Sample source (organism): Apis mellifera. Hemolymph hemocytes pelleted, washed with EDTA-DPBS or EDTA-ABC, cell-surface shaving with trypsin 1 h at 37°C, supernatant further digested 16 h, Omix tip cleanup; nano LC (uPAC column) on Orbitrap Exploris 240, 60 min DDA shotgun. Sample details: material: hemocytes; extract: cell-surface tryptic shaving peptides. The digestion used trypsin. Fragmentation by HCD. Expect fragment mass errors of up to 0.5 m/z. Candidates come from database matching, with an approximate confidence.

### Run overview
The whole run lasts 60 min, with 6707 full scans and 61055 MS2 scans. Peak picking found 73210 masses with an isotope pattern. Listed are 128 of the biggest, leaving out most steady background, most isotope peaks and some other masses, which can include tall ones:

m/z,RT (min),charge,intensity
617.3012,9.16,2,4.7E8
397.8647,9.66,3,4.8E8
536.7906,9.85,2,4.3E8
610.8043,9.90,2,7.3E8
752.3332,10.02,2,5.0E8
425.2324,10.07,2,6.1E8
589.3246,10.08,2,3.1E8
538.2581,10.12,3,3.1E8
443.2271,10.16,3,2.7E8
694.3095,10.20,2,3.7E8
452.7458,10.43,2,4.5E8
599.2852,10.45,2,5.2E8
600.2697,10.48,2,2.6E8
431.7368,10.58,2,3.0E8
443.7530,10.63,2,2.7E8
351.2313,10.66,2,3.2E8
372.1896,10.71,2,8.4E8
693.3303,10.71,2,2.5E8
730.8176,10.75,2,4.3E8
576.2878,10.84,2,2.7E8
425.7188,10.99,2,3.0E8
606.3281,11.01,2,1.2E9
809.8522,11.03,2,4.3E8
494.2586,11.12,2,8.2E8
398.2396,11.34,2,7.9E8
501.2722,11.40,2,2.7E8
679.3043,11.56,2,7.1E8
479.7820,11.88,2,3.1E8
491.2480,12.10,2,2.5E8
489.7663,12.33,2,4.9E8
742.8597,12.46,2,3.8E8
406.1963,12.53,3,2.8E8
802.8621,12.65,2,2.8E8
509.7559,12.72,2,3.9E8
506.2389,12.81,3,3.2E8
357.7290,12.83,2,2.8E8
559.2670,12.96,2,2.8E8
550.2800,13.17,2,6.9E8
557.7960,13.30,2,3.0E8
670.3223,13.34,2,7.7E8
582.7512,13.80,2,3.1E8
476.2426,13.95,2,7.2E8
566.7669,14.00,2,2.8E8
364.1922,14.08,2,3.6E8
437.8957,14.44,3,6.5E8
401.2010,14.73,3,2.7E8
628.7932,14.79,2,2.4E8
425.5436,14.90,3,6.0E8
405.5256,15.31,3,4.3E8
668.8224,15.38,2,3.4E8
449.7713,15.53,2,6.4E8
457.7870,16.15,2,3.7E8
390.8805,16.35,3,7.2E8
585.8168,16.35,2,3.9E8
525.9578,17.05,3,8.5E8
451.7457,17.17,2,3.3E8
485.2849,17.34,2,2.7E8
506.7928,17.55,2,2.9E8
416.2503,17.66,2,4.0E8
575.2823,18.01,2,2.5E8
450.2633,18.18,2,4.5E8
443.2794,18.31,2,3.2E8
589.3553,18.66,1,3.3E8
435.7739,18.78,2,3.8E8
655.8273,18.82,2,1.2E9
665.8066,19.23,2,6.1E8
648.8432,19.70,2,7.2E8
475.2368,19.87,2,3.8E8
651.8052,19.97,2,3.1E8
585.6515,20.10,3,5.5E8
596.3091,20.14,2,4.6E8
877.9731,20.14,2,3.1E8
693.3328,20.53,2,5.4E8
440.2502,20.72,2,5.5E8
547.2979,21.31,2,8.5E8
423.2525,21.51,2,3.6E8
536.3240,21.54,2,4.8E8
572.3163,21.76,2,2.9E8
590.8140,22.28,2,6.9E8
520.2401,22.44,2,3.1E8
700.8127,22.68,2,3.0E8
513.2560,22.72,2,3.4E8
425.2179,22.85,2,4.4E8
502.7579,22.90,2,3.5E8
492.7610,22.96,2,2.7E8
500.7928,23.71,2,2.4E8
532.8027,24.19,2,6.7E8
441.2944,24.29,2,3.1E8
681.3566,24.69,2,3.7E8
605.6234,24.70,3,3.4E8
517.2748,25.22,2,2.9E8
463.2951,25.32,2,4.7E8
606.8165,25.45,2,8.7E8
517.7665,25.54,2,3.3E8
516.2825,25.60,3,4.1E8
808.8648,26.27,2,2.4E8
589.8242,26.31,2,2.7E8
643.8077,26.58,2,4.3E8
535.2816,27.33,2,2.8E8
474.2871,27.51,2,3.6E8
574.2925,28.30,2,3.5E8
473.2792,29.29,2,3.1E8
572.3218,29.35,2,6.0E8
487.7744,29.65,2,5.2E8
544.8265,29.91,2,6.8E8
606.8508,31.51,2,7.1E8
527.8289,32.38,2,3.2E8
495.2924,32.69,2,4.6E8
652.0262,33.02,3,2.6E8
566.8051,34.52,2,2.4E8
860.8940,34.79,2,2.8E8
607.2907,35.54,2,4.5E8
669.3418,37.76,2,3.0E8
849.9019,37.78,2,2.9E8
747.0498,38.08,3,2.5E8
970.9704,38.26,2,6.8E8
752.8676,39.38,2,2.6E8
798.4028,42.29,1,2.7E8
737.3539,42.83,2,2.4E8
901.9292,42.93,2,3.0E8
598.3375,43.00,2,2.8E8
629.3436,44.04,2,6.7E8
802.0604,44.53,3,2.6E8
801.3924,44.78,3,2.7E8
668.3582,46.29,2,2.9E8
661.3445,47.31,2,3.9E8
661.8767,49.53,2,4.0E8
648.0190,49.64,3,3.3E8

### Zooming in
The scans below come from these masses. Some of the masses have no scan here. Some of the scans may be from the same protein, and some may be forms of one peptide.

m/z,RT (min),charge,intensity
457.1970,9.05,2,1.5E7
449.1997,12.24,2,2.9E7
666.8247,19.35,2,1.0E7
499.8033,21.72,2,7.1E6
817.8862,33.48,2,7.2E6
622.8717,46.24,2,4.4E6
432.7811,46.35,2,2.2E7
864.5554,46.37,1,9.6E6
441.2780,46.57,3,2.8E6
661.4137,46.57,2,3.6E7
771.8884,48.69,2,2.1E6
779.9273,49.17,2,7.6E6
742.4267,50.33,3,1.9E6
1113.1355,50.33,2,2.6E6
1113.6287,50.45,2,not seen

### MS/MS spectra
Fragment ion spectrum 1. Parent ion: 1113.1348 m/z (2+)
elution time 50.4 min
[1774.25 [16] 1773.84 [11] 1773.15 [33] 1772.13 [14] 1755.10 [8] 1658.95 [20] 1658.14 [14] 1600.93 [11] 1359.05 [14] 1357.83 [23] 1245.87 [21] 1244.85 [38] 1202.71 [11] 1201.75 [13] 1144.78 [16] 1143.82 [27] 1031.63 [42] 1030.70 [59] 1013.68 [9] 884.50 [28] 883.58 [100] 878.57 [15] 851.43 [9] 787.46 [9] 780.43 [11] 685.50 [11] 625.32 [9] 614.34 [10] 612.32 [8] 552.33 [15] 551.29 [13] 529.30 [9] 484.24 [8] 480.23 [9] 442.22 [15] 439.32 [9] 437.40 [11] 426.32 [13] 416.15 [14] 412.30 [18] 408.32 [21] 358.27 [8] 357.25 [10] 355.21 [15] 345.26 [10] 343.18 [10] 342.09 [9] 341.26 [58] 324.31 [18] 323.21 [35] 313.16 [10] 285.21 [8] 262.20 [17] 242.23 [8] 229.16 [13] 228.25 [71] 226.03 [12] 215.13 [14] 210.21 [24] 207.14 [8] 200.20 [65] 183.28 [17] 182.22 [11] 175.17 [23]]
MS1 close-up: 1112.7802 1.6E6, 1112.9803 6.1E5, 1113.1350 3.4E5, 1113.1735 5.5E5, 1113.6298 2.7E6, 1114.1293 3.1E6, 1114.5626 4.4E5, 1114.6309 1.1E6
Best hit: QVLINGNELTIFPTLINGIR
Match probability: 99%
Next best: none in contention
Source protein: Hemocytin isoform X1 (LOC411597, A0A7M7GRN2)
Identified fragments:
y1: 175.17
y3: 345.26
y6: 685.50
y8: 883.58
y9: 1030.70
y10: 1143.82
y11: 1244.85
y12: 1357.83
y14: 1600.93
y15: 1658.14
y16: 1772.13
b2: 228.25
b3: 341.26
b6: 625.32
y4-NH3: 442.22
y9-NH3: 1013.68
y16-NH3: 1755.10
b2-H2O: 210.21
b3-H2O: 323.21
b4-NH3: 437.40
b5-NH3: 551.29
b8-NH3: 851.43
a2: 200.20
a4: 426.32
y8 iso1: 884.50
y9 iso1: 1031.63
y10 iso1: 1144.78
y11 iso1: 1245.87

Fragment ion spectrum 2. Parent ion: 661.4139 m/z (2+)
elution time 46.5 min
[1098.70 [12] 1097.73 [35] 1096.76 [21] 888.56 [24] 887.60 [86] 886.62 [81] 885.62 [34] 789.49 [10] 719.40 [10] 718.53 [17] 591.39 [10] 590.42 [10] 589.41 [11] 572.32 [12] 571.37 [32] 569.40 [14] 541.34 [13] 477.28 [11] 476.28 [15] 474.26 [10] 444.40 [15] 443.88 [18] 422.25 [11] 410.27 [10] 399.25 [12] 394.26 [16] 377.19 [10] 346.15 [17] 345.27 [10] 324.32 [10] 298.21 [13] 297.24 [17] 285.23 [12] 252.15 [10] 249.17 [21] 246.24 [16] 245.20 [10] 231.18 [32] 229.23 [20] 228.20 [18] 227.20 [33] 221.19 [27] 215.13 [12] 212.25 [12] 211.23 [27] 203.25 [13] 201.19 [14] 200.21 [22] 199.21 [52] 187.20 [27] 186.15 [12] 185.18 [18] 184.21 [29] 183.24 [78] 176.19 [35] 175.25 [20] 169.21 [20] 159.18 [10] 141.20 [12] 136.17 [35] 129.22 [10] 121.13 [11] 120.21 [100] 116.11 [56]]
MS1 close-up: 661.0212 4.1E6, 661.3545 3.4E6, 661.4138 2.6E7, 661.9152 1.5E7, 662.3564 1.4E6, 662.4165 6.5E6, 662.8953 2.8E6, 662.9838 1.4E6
Best hit: LLPIPAQLSTLR
Match probability: 90%
Next best: none in contention
Source protein: Hemocytin isoform X1 (LOC411597, A0A7M7GRN2)
Identified fragments:
y1: 175.25
y4: 476.28
y5: 589.41
y8: 885.62
b2: 227.20
b3: 324.32
a2: 199.21

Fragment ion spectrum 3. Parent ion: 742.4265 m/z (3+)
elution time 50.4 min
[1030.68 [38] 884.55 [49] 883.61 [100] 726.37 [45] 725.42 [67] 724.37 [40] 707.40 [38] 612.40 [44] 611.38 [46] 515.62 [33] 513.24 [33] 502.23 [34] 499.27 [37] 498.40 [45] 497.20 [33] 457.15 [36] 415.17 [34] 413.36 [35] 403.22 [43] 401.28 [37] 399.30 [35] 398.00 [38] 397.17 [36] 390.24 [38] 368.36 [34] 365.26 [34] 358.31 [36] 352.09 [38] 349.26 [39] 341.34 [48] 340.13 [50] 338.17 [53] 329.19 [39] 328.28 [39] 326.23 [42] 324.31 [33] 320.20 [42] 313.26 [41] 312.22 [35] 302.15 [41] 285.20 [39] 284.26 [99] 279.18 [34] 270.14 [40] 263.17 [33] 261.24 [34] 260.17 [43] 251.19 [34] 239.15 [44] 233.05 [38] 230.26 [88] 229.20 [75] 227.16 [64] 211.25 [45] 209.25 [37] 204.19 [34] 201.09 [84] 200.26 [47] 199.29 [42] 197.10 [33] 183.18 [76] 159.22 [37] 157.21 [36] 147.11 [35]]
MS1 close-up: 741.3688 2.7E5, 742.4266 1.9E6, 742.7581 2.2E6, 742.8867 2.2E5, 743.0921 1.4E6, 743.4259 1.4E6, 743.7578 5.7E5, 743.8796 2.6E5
Best hit: QVLINGNELTIFPTLINGIR
Match probability: 60%
Next best: none in contention
Source protein: Hemocytin isoform X1 (LOC411597, A0A7M7GRN2), if the peptide is right
Identified fragments:
y8: 883.61
y9: 1030.68
a2: 200.26
a3: 313.26
y8 iso1: 884.55

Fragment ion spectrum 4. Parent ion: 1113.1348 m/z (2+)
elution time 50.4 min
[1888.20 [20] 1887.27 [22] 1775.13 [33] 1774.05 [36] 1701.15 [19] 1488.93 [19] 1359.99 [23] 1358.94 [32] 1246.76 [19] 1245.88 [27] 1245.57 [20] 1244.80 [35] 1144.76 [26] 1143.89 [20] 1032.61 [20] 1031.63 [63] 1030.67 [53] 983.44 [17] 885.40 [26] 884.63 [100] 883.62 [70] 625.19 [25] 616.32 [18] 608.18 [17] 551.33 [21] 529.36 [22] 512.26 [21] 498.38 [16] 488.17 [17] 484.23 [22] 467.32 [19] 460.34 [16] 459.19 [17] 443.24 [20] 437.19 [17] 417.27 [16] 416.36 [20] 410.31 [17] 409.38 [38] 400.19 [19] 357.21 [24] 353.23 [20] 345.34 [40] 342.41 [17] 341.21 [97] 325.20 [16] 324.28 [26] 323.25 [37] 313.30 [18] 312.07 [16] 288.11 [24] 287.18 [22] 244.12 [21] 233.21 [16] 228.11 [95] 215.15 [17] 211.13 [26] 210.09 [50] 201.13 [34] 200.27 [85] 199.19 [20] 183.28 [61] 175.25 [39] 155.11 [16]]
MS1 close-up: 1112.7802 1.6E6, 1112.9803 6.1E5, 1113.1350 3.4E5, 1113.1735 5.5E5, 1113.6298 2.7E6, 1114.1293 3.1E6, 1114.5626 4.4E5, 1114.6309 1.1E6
The same precursor as scan 1 and at about the same time. Recurring here: that scan's b3, b6, y1, y3, y8, y9, y10 and y11.
Best hit: QVLINGNELTIFPTLINGIR
Match probability: 99%
Next best: none in contention
Source protein: Hemocytin isoform X1 (LOC411597, A0A7M7GRN2)
Identified fragments:
y1: 175.25
y2: 288.11
y3: 345.34
y4: 459.19
y8: 883.62
y9: 1030.67
y10: 1143.89
y11: 1244.80
b2: 228.11
b3: 341.21
b6: 625.19
b2-H2O: 210.09
b3-H2O: 323.25
b4-NH3: 437.19
b5-NH3: 551.33
a2: 200.27
a3: 313.30

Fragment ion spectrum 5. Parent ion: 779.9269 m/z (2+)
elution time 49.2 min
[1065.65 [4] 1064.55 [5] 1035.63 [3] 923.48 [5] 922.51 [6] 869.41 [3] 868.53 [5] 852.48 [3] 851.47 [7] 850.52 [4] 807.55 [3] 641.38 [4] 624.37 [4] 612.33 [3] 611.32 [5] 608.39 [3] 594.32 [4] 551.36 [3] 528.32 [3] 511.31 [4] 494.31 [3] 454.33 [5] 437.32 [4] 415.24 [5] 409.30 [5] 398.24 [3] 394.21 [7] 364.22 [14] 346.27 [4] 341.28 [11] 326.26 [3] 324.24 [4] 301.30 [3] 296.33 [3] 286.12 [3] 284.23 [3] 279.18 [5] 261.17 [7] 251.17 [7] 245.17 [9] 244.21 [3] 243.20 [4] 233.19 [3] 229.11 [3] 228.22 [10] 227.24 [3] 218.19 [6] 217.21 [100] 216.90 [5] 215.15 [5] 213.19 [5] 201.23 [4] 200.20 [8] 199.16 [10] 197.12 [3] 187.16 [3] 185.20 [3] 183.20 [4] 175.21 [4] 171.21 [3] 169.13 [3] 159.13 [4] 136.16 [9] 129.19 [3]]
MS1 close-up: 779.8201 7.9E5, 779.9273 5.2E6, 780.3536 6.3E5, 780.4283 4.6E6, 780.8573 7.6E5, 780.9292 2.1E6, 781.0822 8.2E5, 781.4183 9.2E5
Compared with scan 1, this peptide measures about 666.42 Da lighter. Shared peaks include that scan's b2 and b3. Moved by the same mass: that scan's y8 to 217.21 (y2 here), y9 to 364.22 (y3 here).
Best hit: QVLINGNELTIFPT
Match probability: 90%
Next best: none in contention
Source protein: Hemocytin isoform X1 (LOC411597, A0A7M7GRN2)
Identified fragments:
y2: 217.21
y3: 364.22
b2: 228.22
b3: 341.28
b4: 454.33
b8: 868.53
y2-H2O: 199.16
y3-H2O: 346.27
b3-NH3: 324.24
b4-NH3: 437.32
b5-NH3: 551.36
b6-NH3: 608.39
b8-H2O: 850.52
b8-NH3: 851.47
b10-H2O: 1064.55
b8-NH3 iso1: 852.48
b8 iso1: 869.41

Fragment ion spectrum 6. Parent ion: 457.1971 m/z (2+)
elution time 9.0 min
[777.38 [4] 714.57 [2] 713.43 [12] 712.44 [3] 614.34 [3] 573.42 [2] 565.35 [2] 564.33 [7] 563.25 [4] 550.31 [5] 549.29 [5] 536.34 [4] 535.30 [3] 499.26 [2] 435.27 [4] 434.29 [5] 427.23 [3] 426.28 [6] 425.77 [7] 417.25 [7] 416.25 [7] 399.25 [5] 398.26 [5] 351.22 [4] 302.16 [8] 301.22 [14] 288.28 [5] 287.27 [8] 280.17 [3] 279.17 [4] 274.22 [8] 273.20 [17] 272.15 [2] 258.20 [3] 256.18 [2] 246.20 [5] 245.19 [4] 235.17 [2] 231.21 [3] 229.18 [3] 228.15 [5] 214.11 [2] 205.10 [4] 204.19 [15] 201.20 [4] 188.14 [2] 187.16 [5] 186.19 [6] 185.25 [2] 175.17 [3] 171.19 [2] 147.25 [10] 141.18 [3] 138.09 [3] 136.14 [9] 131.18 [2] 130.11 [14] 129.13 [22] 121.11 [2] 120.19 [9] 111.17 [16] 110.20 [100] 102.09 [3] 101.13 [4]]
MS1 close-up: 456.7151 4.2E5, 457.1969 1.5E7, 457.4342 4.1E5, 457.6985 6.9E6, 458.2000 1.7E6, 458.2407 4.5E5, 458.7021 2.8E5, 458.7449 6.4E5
Best hit: HYDFM(+15.99)GK
Match probability: 99%
Next best: none in contention
Source protein: Hemocytin isoform X1 (LOC411597, A0A7M7GRN2)
Identified fragments:
y1: 147.25
y2: 204.19
y3: 351.22
b2: 301.22
b3: 416.25
b4: 563.25
y1-H2O: 129.13
y2-H2O: 186.19
b3-H2O: 398.26
a2: 273.20
F immonium: 120.19
Y immonium: 136.14

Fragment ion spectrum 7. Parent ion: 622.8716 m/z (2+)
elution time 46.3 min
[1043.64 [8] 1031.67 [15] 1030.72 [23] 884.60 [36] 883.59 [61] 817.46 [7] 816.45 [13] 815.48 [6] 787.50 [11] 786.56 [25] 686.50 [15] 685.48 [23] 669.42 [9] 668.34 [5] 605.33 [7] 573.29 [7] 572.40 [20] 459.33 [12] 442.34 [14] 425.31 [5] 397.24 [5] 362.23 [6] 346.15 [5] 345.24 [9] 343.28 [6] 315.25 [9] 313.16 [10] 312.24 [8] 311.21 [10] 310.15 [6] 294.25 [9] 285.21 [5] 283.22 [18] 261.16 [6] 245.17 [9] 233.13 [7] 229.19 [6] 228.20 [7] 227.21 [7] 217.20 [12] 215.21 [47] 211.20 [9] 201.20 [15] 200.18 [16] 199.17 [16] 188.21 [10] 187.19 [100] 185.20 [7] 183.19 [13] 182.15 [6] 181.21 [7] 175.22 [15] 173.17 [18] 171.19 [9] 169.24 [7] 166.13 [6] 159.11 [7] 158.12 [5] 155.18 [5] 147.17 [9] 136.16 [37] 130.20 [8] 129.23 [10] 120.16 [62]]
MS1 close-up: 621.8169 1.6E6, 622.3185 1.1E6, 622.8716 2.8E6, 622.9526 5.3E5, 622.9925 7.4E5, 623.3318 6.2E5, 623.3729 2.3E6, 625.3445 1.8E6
Relative to scan 1, the neutral mass is about 980.53 Da lighter. Recurring here: scan 1's y1, y3, y6, y8 and y9.
Best hit: TIFPTLINGIR
Match probability: 99%
Next best: none in contention
Source protein: Hemocytin isoform X1 (LOC411597, A0A7M7GRN2)
Identified fragments:
y1: 175.22
y3: 345.24
y5: 572.40
y6: 685.48
y6(2+): 343.28
y8: 883.59
y9: 1030.72
b2: 215.21
b3: 362.23
y1-NH3: 158.12
a2: 187.19
b4 or y4: 459.33
y7 or b7: 786.56
F immonium: 120.16
y5 iso1: 573.29
y8 iso1: 884.60
y9 iso1: 1031.67

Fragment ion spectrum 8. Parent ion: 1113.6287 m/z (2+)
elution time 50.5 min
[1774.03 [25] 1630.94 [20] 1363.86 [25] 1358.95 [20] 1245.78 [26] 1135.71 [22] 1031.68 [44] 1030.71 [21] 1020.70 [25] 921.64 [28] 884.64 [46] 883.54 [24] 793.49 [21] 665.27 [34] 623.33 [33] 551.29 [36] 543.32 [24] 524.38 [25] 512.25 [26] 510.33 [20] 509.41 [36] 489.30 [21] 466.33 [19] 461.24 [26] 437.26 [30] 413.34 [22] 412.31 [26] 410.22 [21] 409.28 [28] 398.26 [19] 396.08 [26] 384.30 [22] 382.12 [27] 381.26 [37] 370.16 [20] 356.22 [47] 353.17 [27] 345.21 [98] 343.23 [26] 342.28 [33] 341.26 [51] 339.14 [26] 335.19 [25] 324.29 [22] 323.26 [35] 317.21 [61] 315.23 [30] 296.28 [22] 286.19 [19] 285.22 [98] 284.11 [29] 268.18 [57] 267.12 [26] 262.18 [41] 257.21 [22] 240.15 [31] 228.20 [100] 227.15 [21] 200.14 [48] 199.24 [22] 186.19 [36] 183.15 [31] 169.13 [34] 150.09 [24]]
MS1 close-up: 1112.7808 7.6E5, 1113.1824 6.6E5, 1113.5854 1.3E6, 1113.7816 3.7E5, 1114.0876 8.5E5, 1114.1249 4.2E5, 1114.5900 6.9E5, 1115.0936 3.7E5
Against scan 1, this peptide measures about 0.99 Da heavier. Shared peaks include that scan's b2, b3 and y3.
Best hit: QVLINGNELTIFPTLIN(+0.98)GIR
Match probability: 85%
Next best: none in contention
Source protein: Hemocytin isoform X1 (LOC411597, A0A7M7GRN2)
Identified fragments:
y3: 345.21
y8: 884.64
y9: 1031.68
y11: 1245.78
y11(2+): 623.33
y12: 1358.95
b2: 228.20
b3: 341.26
b3-H2O: 323.26
b4-NH3: 437.26
b5-NH3: 551.29
a2: 200.14

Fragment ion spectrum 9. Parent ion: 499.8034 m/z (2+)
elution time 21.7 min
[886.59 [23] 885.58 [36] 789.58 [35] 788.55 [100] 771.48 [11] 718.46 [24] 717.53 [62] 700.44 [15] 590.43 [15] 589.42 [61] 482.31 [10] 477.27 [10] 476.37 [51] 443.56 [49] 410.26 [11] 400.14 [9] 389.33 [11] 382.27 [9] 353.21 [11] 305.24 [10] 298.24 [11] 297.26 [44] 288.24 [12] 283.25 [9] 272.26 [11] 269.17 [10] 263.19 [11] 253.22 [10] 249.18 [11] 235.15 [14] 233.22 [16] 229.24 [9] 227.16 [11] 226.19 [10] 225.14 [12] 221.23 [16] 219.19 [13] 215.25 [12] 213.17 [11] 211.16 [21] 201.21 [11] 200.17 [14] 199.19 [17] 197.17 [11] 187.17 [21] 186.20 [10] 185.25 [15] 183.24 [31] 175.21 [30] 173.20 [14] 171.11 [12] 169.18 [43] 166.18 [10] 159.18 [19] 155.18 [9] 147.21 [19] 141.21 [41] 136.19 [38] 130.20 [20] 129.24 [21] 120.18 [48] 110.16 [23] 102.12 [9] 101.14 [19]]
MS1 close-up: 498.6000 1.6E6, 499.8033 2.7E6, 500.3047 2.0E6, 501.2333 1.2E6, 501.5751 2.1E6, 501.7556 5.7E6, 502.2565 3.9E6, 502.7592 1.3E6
Relative to scan 2, the neutral mass is about 323.22 Da lighter. Shared peaks include scan 2's y1, y4, y5 and y8.
Best hit: IPAQLSTLR
Match probability: 99%
Next best: none in contention
Source protein: Hemocytin isoform X1 (LOC411597, A0A7M7GRN2)
Identified fragments:
y1: 175.21
y2: 288.24
y3: 389.33
y4: 476.37
y5: 589.42
y6: 717.53
y7: 788.55
y8: 885.58
y8(2+): 443.56
b2: 211.16
b4: 410.26
y6-NH3: 700.44
y7-NH3: 771.48
a2: 183.24
y4 iso1: 477.27
y5 iso1: 590.43
y6 iso1: 718.46
y7 iso1: 789.58
y8 iso1: 886.59

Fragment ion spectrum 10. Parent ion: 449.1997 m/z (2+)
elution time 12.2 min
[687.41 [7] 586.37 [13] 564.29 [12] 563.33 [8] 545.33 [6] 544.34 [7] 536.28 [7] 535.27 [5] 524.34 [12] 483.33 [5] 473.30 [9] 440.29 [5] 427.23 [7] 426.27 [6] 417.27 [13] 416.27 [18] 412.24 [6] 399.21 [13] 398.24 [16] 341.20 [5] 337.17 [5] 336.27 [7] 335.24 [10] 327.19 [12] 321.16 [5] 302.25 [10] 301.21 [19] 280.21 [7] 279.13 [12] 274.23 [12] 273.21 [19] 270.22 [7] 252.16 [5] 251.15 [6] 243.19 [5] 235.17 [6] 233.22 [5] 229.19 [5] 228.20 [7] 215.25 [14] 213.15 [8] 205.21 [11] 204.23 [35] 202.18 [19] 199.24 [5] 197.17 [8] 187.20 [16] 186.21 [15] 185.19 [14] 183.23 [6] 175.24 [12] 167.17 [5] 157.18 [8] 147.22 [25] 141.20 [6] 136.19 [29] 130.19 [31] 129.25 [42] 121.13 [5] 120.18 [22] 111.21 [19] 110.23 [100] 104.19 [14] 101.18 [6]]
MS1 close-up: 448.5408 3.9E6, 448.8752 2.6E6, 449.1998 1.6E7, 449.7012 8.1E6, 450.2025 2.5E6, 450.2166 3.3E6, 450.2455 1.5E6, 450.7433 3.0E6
Against scan 6, this peptide measures about 15.99 Da lighter. Recurring here: that scan's b2, b3, b4, y1 and y2. Moved by the same mass: scan 6's y3 to 335.24.
Best hit: HYDFMGK
Match probability: 98%
Next best: none in contention
Source protein: Hemocytin isoform X1 (LOC411597, A0A7M7GRN2)
Identified fragments:
y1: 147.22
y2: 204.23
y3: 335.24
b2: 301.21
b3: 416.27
b4: 563.33
y1-H2O: 129.25
y2-H2O: 186.21
y2-NH3: 187.20
b3-H2O: 398.24
a2: 273.21
M immonium: 104.19
F immonium: 120.18
Y immonium: 136.19

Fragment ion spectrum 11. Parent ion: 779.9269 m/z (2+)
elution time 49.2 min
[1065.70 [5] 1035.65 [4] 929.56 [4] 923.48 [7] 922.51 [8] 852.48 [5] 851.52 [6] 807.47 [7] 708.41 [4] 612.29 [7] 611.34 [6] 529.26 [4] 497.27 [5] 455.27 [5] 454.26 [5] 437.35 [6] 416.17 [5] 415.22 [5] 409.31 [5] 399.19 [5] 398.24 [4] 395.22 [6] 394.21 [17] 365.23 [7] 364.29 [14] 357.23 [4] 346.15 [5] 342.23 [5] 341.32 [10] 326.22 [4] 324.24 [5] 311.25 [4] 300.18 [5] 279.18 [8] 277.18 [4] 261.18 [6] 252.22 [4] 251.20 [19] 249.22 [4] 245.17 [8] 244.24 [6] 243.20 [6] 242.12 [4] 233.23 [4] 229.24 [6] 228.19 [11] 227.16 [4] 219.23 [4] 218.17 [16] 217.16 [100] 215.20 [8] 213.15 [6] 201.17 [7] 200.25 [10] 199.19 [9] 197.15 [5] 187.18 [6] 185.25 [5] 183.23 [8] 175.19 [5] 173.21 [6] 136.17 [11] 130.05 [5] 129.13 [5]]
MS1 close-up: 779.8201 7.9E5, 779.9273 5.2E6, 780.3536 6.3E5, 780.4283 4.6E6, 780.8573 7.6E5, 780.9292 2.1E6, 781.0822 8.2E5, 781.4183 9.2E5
Same precursor as scan 5 and at about the same time. Shared peaks include that scan's b2, b3, b4, y2 and y3.
Best hit: QVLINGNELTIFPT
Match probability: 65%
Next best: none in contention
Source protein: Hemocytin isoform X1 (LOC411597, A0A7M7GRN2), if the peptide is right
Identified fragments:
y2: 217.16
y3: 364.29
b2: 228.19
b3: 341.32
b4: 454.26
y2-H2O: 199.19
y3-H2O: 346.15
b3-NH3: 324.24
b4-NH3: 437.35
b8-NH3: 851.52
b10-NH3: 1065.70
a2: 200.25

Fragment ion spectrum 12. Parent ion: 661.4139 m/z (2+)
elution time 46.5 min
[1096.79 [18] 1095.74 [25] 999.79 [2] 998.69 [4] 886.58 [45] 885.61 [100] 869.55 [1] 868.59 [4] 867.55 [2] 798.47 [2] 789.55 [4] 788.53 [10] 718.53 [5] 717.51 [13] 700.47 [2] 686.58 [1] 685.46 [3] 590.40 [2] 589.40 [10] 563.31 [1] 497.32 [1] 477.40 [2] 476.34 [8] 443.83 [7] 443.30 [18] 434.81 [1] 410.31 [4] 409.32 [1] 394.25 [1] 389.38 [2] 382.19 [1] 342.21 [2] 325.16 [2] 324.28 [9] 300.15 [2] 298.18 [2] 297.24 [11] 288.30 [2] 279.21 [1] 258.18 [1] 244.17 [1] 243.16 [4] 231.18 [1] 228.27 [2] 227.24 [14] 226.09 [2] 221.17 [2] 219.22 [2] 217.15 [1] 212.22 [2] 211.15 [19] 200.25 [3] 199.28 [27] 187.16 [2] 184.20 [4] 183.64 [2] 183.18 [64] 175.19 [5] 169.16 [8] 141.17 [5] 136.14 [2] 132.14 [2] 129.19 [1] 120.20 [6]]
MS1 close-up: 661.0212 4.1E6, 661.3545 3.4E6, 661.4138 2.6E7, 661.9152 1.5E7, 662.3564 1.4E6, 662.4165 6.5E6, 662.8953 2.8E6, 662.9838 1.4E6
The same precursor as scan 2 and at about the same time. Shared peaks include scan 2's b2, b3, y1, y4, y5 and y8.
Best hit: LLPIPAQLSTLR
Match probability: 99%
Next best: none in contention
Source protein: Hemocytin isoform X1 (LOC411597, A0A7M7GRN2)
Identified fragments:
y1: 175.19
y2: 288.30
y4: 476.34
y5: 589.40
y6: 717.51
y7: 788.53
y8: 885.61
y8(2+): 443.30
y9: 998.69
y10: 1095.74
b2: 227.24
b3: 324.28
y8-NH3: 868.59
a2: 199.28
y4 iso1: 477.40
y5 iso1: 590.40
y6 iso1: 718.53
y7 iso1: 789.55
y8-NH3 iso1: 869.55
y8 iso1: 886.58
y9 iso1: 999.79
y10 iso1: 1096.79

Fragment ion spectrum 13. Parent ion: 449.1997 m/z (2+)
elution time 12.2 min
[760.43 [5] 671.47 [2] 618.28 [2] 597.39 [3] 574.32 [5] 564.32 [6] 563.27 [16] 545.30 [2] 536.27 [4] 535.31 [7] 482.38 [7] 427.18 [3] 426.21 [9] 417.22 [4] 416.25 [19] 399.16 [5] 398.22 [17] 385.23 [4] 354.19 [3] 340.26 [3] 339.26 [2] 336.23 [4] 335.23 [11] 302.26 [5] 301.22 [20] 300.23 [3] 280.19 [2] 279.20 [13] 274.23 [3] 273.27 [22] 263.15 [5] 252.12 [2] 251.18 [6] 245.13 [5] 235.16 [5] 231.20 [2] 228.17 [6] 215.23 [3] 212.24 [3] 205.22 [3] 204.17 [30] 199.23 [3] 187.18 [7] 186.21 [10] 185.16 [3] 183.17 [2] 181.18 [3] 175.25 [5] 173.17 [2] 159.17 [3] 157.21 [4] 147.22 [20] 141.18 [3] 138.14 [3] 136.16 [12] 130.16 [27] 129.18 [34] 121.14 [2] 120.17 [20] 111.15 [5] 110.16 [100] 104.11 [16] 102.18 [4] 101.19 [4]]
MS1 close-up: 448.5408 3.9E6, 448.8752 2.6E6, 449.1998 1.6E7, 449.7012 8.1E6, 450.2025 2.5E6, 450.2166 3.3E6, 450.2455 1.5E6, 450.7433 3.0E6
Same precursor as scan 10 and at about the same time. Shared peaks include that scan's b2, b3, b4, y1, y2 and y3.
Best hit: HYDFMGK
Match probability: 99%
Next best: none in contention
Source protein: Hemocytin isoform X1 (LOC411597, A0A7M7GRN2)
Identified fragments:
y1: 147.22
y2: 204.17
y3: 335.23
y4: 482.38
y5: 597.39
y6: 760.43
b2: 301.22
b3: 416.25
b4: 563.27
y1-H2O: 129.18
y2-H2O: 186.21
b3-H2O: 398.22
b4-H2O: 545.30
a2: 273.27
a4: 535.31
M immonium: 104.11
F immonium: 120.17
Y immonium: 136.16
b3-H2O iso1: 399.16
b3 iso1: 417.22
b4 iso1: 564.32

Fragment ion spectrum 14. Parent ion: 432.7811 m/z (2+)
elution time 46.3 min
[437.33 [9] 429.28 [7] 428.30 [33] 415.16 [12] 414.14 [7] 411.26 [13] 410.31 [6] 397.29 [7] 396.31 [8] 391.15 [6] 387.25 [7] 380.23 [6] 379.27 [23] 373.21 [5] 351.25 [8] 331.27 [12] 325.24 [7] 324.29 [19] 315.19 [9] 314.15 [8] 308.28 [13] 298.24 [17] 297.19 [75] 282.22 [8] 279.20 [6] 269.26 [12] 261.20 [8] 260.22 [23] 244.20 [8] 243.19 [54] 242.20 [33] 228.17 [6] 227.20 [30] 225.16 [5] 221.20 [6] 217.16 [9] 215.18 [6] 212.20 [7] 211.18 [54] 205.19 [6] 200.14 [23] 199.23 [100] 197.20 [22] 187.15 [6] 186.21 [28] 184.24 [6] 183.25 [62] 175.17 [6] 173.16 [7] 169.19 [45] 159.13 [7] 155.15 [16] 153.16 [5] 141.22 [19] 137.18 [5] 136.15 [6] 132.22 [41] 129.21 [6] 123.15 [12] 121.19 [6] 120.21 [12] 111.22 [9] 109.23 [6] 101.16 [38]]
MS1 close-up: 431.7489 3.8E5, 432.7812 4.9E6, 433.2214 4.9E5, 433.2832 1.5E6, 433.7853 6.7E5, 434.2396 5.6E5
Relative to scan 2, this peptide measures about 457.27 Da lighter. The peaks in common include scan 2's b2 and b3. Moved by the same mass: that scan's y5 to 132.22 (y1 here), y8 to 428.30 (y4 here).
Best hit: LLPIPAQL
Match probability: 99%
Next best: none in contention
Source protein: Hemocytin isoform X1 (LOC411597, A0A7M7GRN2)
Identified fragments:
y1: 132.22
y2: 260.22
y3: 331.27
y4: 428.30
b2: 227.20
b3: 324.29
b4: 437.33
y2-H2O: 242.20
y4-NH3: 411.26
a2: 199.23
y4 iso1: 429.28

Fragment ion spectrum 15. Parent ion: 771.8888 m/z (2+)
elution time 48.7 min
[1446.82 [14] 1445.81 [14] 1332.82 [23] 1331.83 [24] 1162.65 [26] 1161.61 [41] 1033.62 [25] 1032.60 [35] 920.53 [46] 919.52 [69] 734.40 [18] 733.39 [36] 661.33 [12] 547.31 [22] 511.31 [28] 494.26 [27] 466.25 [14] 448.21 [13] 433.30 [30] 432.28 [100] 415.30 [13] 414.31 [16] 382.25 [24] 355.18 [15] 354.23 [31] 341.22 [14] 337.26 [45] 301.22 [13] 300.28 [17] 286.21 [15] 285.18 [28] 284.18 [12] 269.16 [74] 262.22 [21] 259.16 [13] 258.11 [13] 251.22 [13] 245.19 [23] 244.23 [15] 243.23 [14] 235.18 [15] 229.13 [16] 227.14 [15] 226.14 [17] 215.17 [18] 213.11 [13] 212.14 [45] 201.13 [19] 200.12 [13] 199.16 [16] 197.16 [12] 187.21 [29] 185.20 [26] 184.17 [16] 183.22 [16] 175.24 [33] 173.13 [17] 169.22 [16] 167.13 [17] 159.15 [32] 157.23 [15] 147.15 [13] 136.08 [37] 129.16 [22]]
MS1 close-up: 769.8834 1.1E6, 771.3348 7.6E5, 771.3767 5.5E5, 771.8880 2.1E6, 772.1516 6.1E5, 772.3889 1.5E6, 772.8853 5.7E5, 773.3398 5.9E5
Best hit: PNGLEIWWDGISR
Match probability: 99%
Next best: none in contention
Source protein: Hemocytin isoform X1 (LOC411597, A0A7M7GRN2)
Identified fragments:
y1: 175.24
y2: 262.22
y4: 432.28
y5: 547.31
y6: 733.39
y7: 919.52
y8: 1032.60
y9: 1161.61
y11: 1331.83
y12: 1445.81
b2: 212.14
b3: 269.16
b4: 382.25
b5: 511.31
y1-H2O: 157.23
y2-H2O: 244.23
y2-NH3: 245.19
y4-H2O: 414.31
b3-H2O: 251.22
b5-NH3: 494.26
a4: 354.23
W immonium: 159.15
y4 iso1: 433.30
y6 iso1: 734.40
y7 iso1: 920.53
y8 iso1: 1033.62
y9 iso1: 1162.65
y11 iso1: 1332.82
y12 iso1: 1446.82

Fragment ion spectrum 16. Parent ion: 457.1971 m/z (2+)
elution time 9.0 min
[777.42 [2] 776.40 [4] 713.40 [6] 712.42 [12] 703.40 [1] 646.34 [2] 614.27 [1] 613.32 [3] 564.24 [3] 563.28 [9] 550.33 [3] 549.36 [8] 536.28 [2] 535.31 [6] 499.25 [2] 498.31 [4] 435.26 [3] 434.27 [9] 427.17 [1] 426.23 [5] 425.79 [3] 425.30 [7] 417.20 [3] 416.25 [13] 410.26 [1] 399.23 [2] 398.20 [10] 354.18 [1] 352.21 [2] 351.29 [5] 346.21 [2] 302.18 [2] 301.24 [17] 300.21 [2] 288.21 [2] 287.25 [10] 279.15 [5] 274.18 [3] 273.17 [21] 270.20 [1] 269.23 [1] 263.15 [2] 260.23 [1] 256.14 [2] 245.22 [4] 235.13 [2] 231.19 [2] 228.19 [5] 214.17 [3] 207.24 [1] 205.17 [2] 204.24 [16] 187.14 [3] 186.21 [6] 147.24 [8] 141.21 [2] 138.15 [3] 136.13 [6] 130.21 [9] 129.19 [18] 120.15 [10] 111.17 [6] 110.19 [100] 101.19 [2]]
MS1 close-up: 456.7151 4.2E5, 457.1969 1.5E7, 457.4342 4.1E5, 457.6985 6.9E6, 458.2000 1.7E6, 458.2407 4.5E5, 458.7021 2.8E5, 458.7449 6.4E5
Same precursor as scan 6 and at about the same time. Shared peaks include that scan's b2, b3, b4, y1, y2 and y3.
Best hit: HYDFM(+15.99)GK
Match probability: 99%
Next best: none in contention
Source protein: Hemocytin isoform X1 (LOC411597, A0A7M7GRN2)
Identified fragments:
y1: 147.24
y2: 204.24
y3: 351.29
y4: 498.31
y5: 613.32
y6: 776.40
b2: 301.24
b3: 416.25
b4: 563.28
y1-H2O: 129.19
y2-H2O: 186.21
b3-H2O: 398.20
a2: 273.17
a4: 535.31
F immonium: 120.15
Y immonium: 136.13
y3 iso1: 352.21
b3 iso1: 417.20
b4 iso1: 564.24
y5 iso1: 614.27
y6 iso1: 777.42

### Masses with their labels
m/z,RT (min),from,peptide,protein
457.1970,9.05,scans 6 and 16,HYDFM(+15.99)GK,Hemocytin isoform X1 (A0A7M7GRN2)
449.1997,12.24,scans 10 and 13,HYDFMGK,Hemocytin isoform X1 (A0A7M7GRN2)
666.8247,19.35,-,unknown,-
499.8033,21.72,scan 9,IPAQLSTLR,Hemocytin isoform X1 (A0A7M7GRN2)
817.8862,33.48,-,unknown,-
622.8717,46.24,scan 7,TIFPTLINGIR,Hemocytin isoform X1 (A0A7M7GRN2)
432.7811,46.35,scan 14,LLPIPAQL,Hemocytin isoform X1 (A0A7M7GRN2)
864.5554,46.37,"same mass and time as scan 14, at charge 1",LLPIPAQL,Hemocytin isoform X1 (A0A7M7GRN2)
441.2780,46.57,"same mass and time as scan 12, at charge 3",LLPIPAQLSTLR,Hemocytin isoform X1 (A0A7M7GRN2)
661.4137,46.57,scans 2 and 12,LLPIPAQLSTLR,Hemocytin isoform X1 (A0A7M7GRN2)
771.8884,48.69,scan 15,PNGLEIWWDGISR,Hemocytin isoform X1 (A0A7M7GRN2)
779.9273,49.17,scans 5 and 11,QVLINGNELTIFPT,Hemocytin isoform X1 (A0A7M7GRN2)
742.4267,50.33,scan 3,QVLINGNELTIFPTLINGIR (uncertain),"Hemocytin isoform X1 (A0A7M7GRN2), if the peptide is right"
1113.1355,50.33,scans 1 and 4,QVLINGNELTIFPTLINGIR,Hemocytin isoform X1 (A0A7M7GRN2)
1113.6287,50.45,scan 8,QVLINGNELTIFPTLIN(+0.98)GIR,Hemocytin isoform X1 (A0A7M7GRN2)

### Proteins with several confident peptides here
- Scans 1, 2, 4, 5, 6, 7, 8, 9, 10, 12, 13, 14, 15 and 16: 8 peptides of Hemocytin isoform X1 (LOC411597, A0A7M7GRN2). These scans cover residues 482-493, 777-783, 841-860 and 874-886 of its 3923 residues. Scans 3 and 11 may belong here too.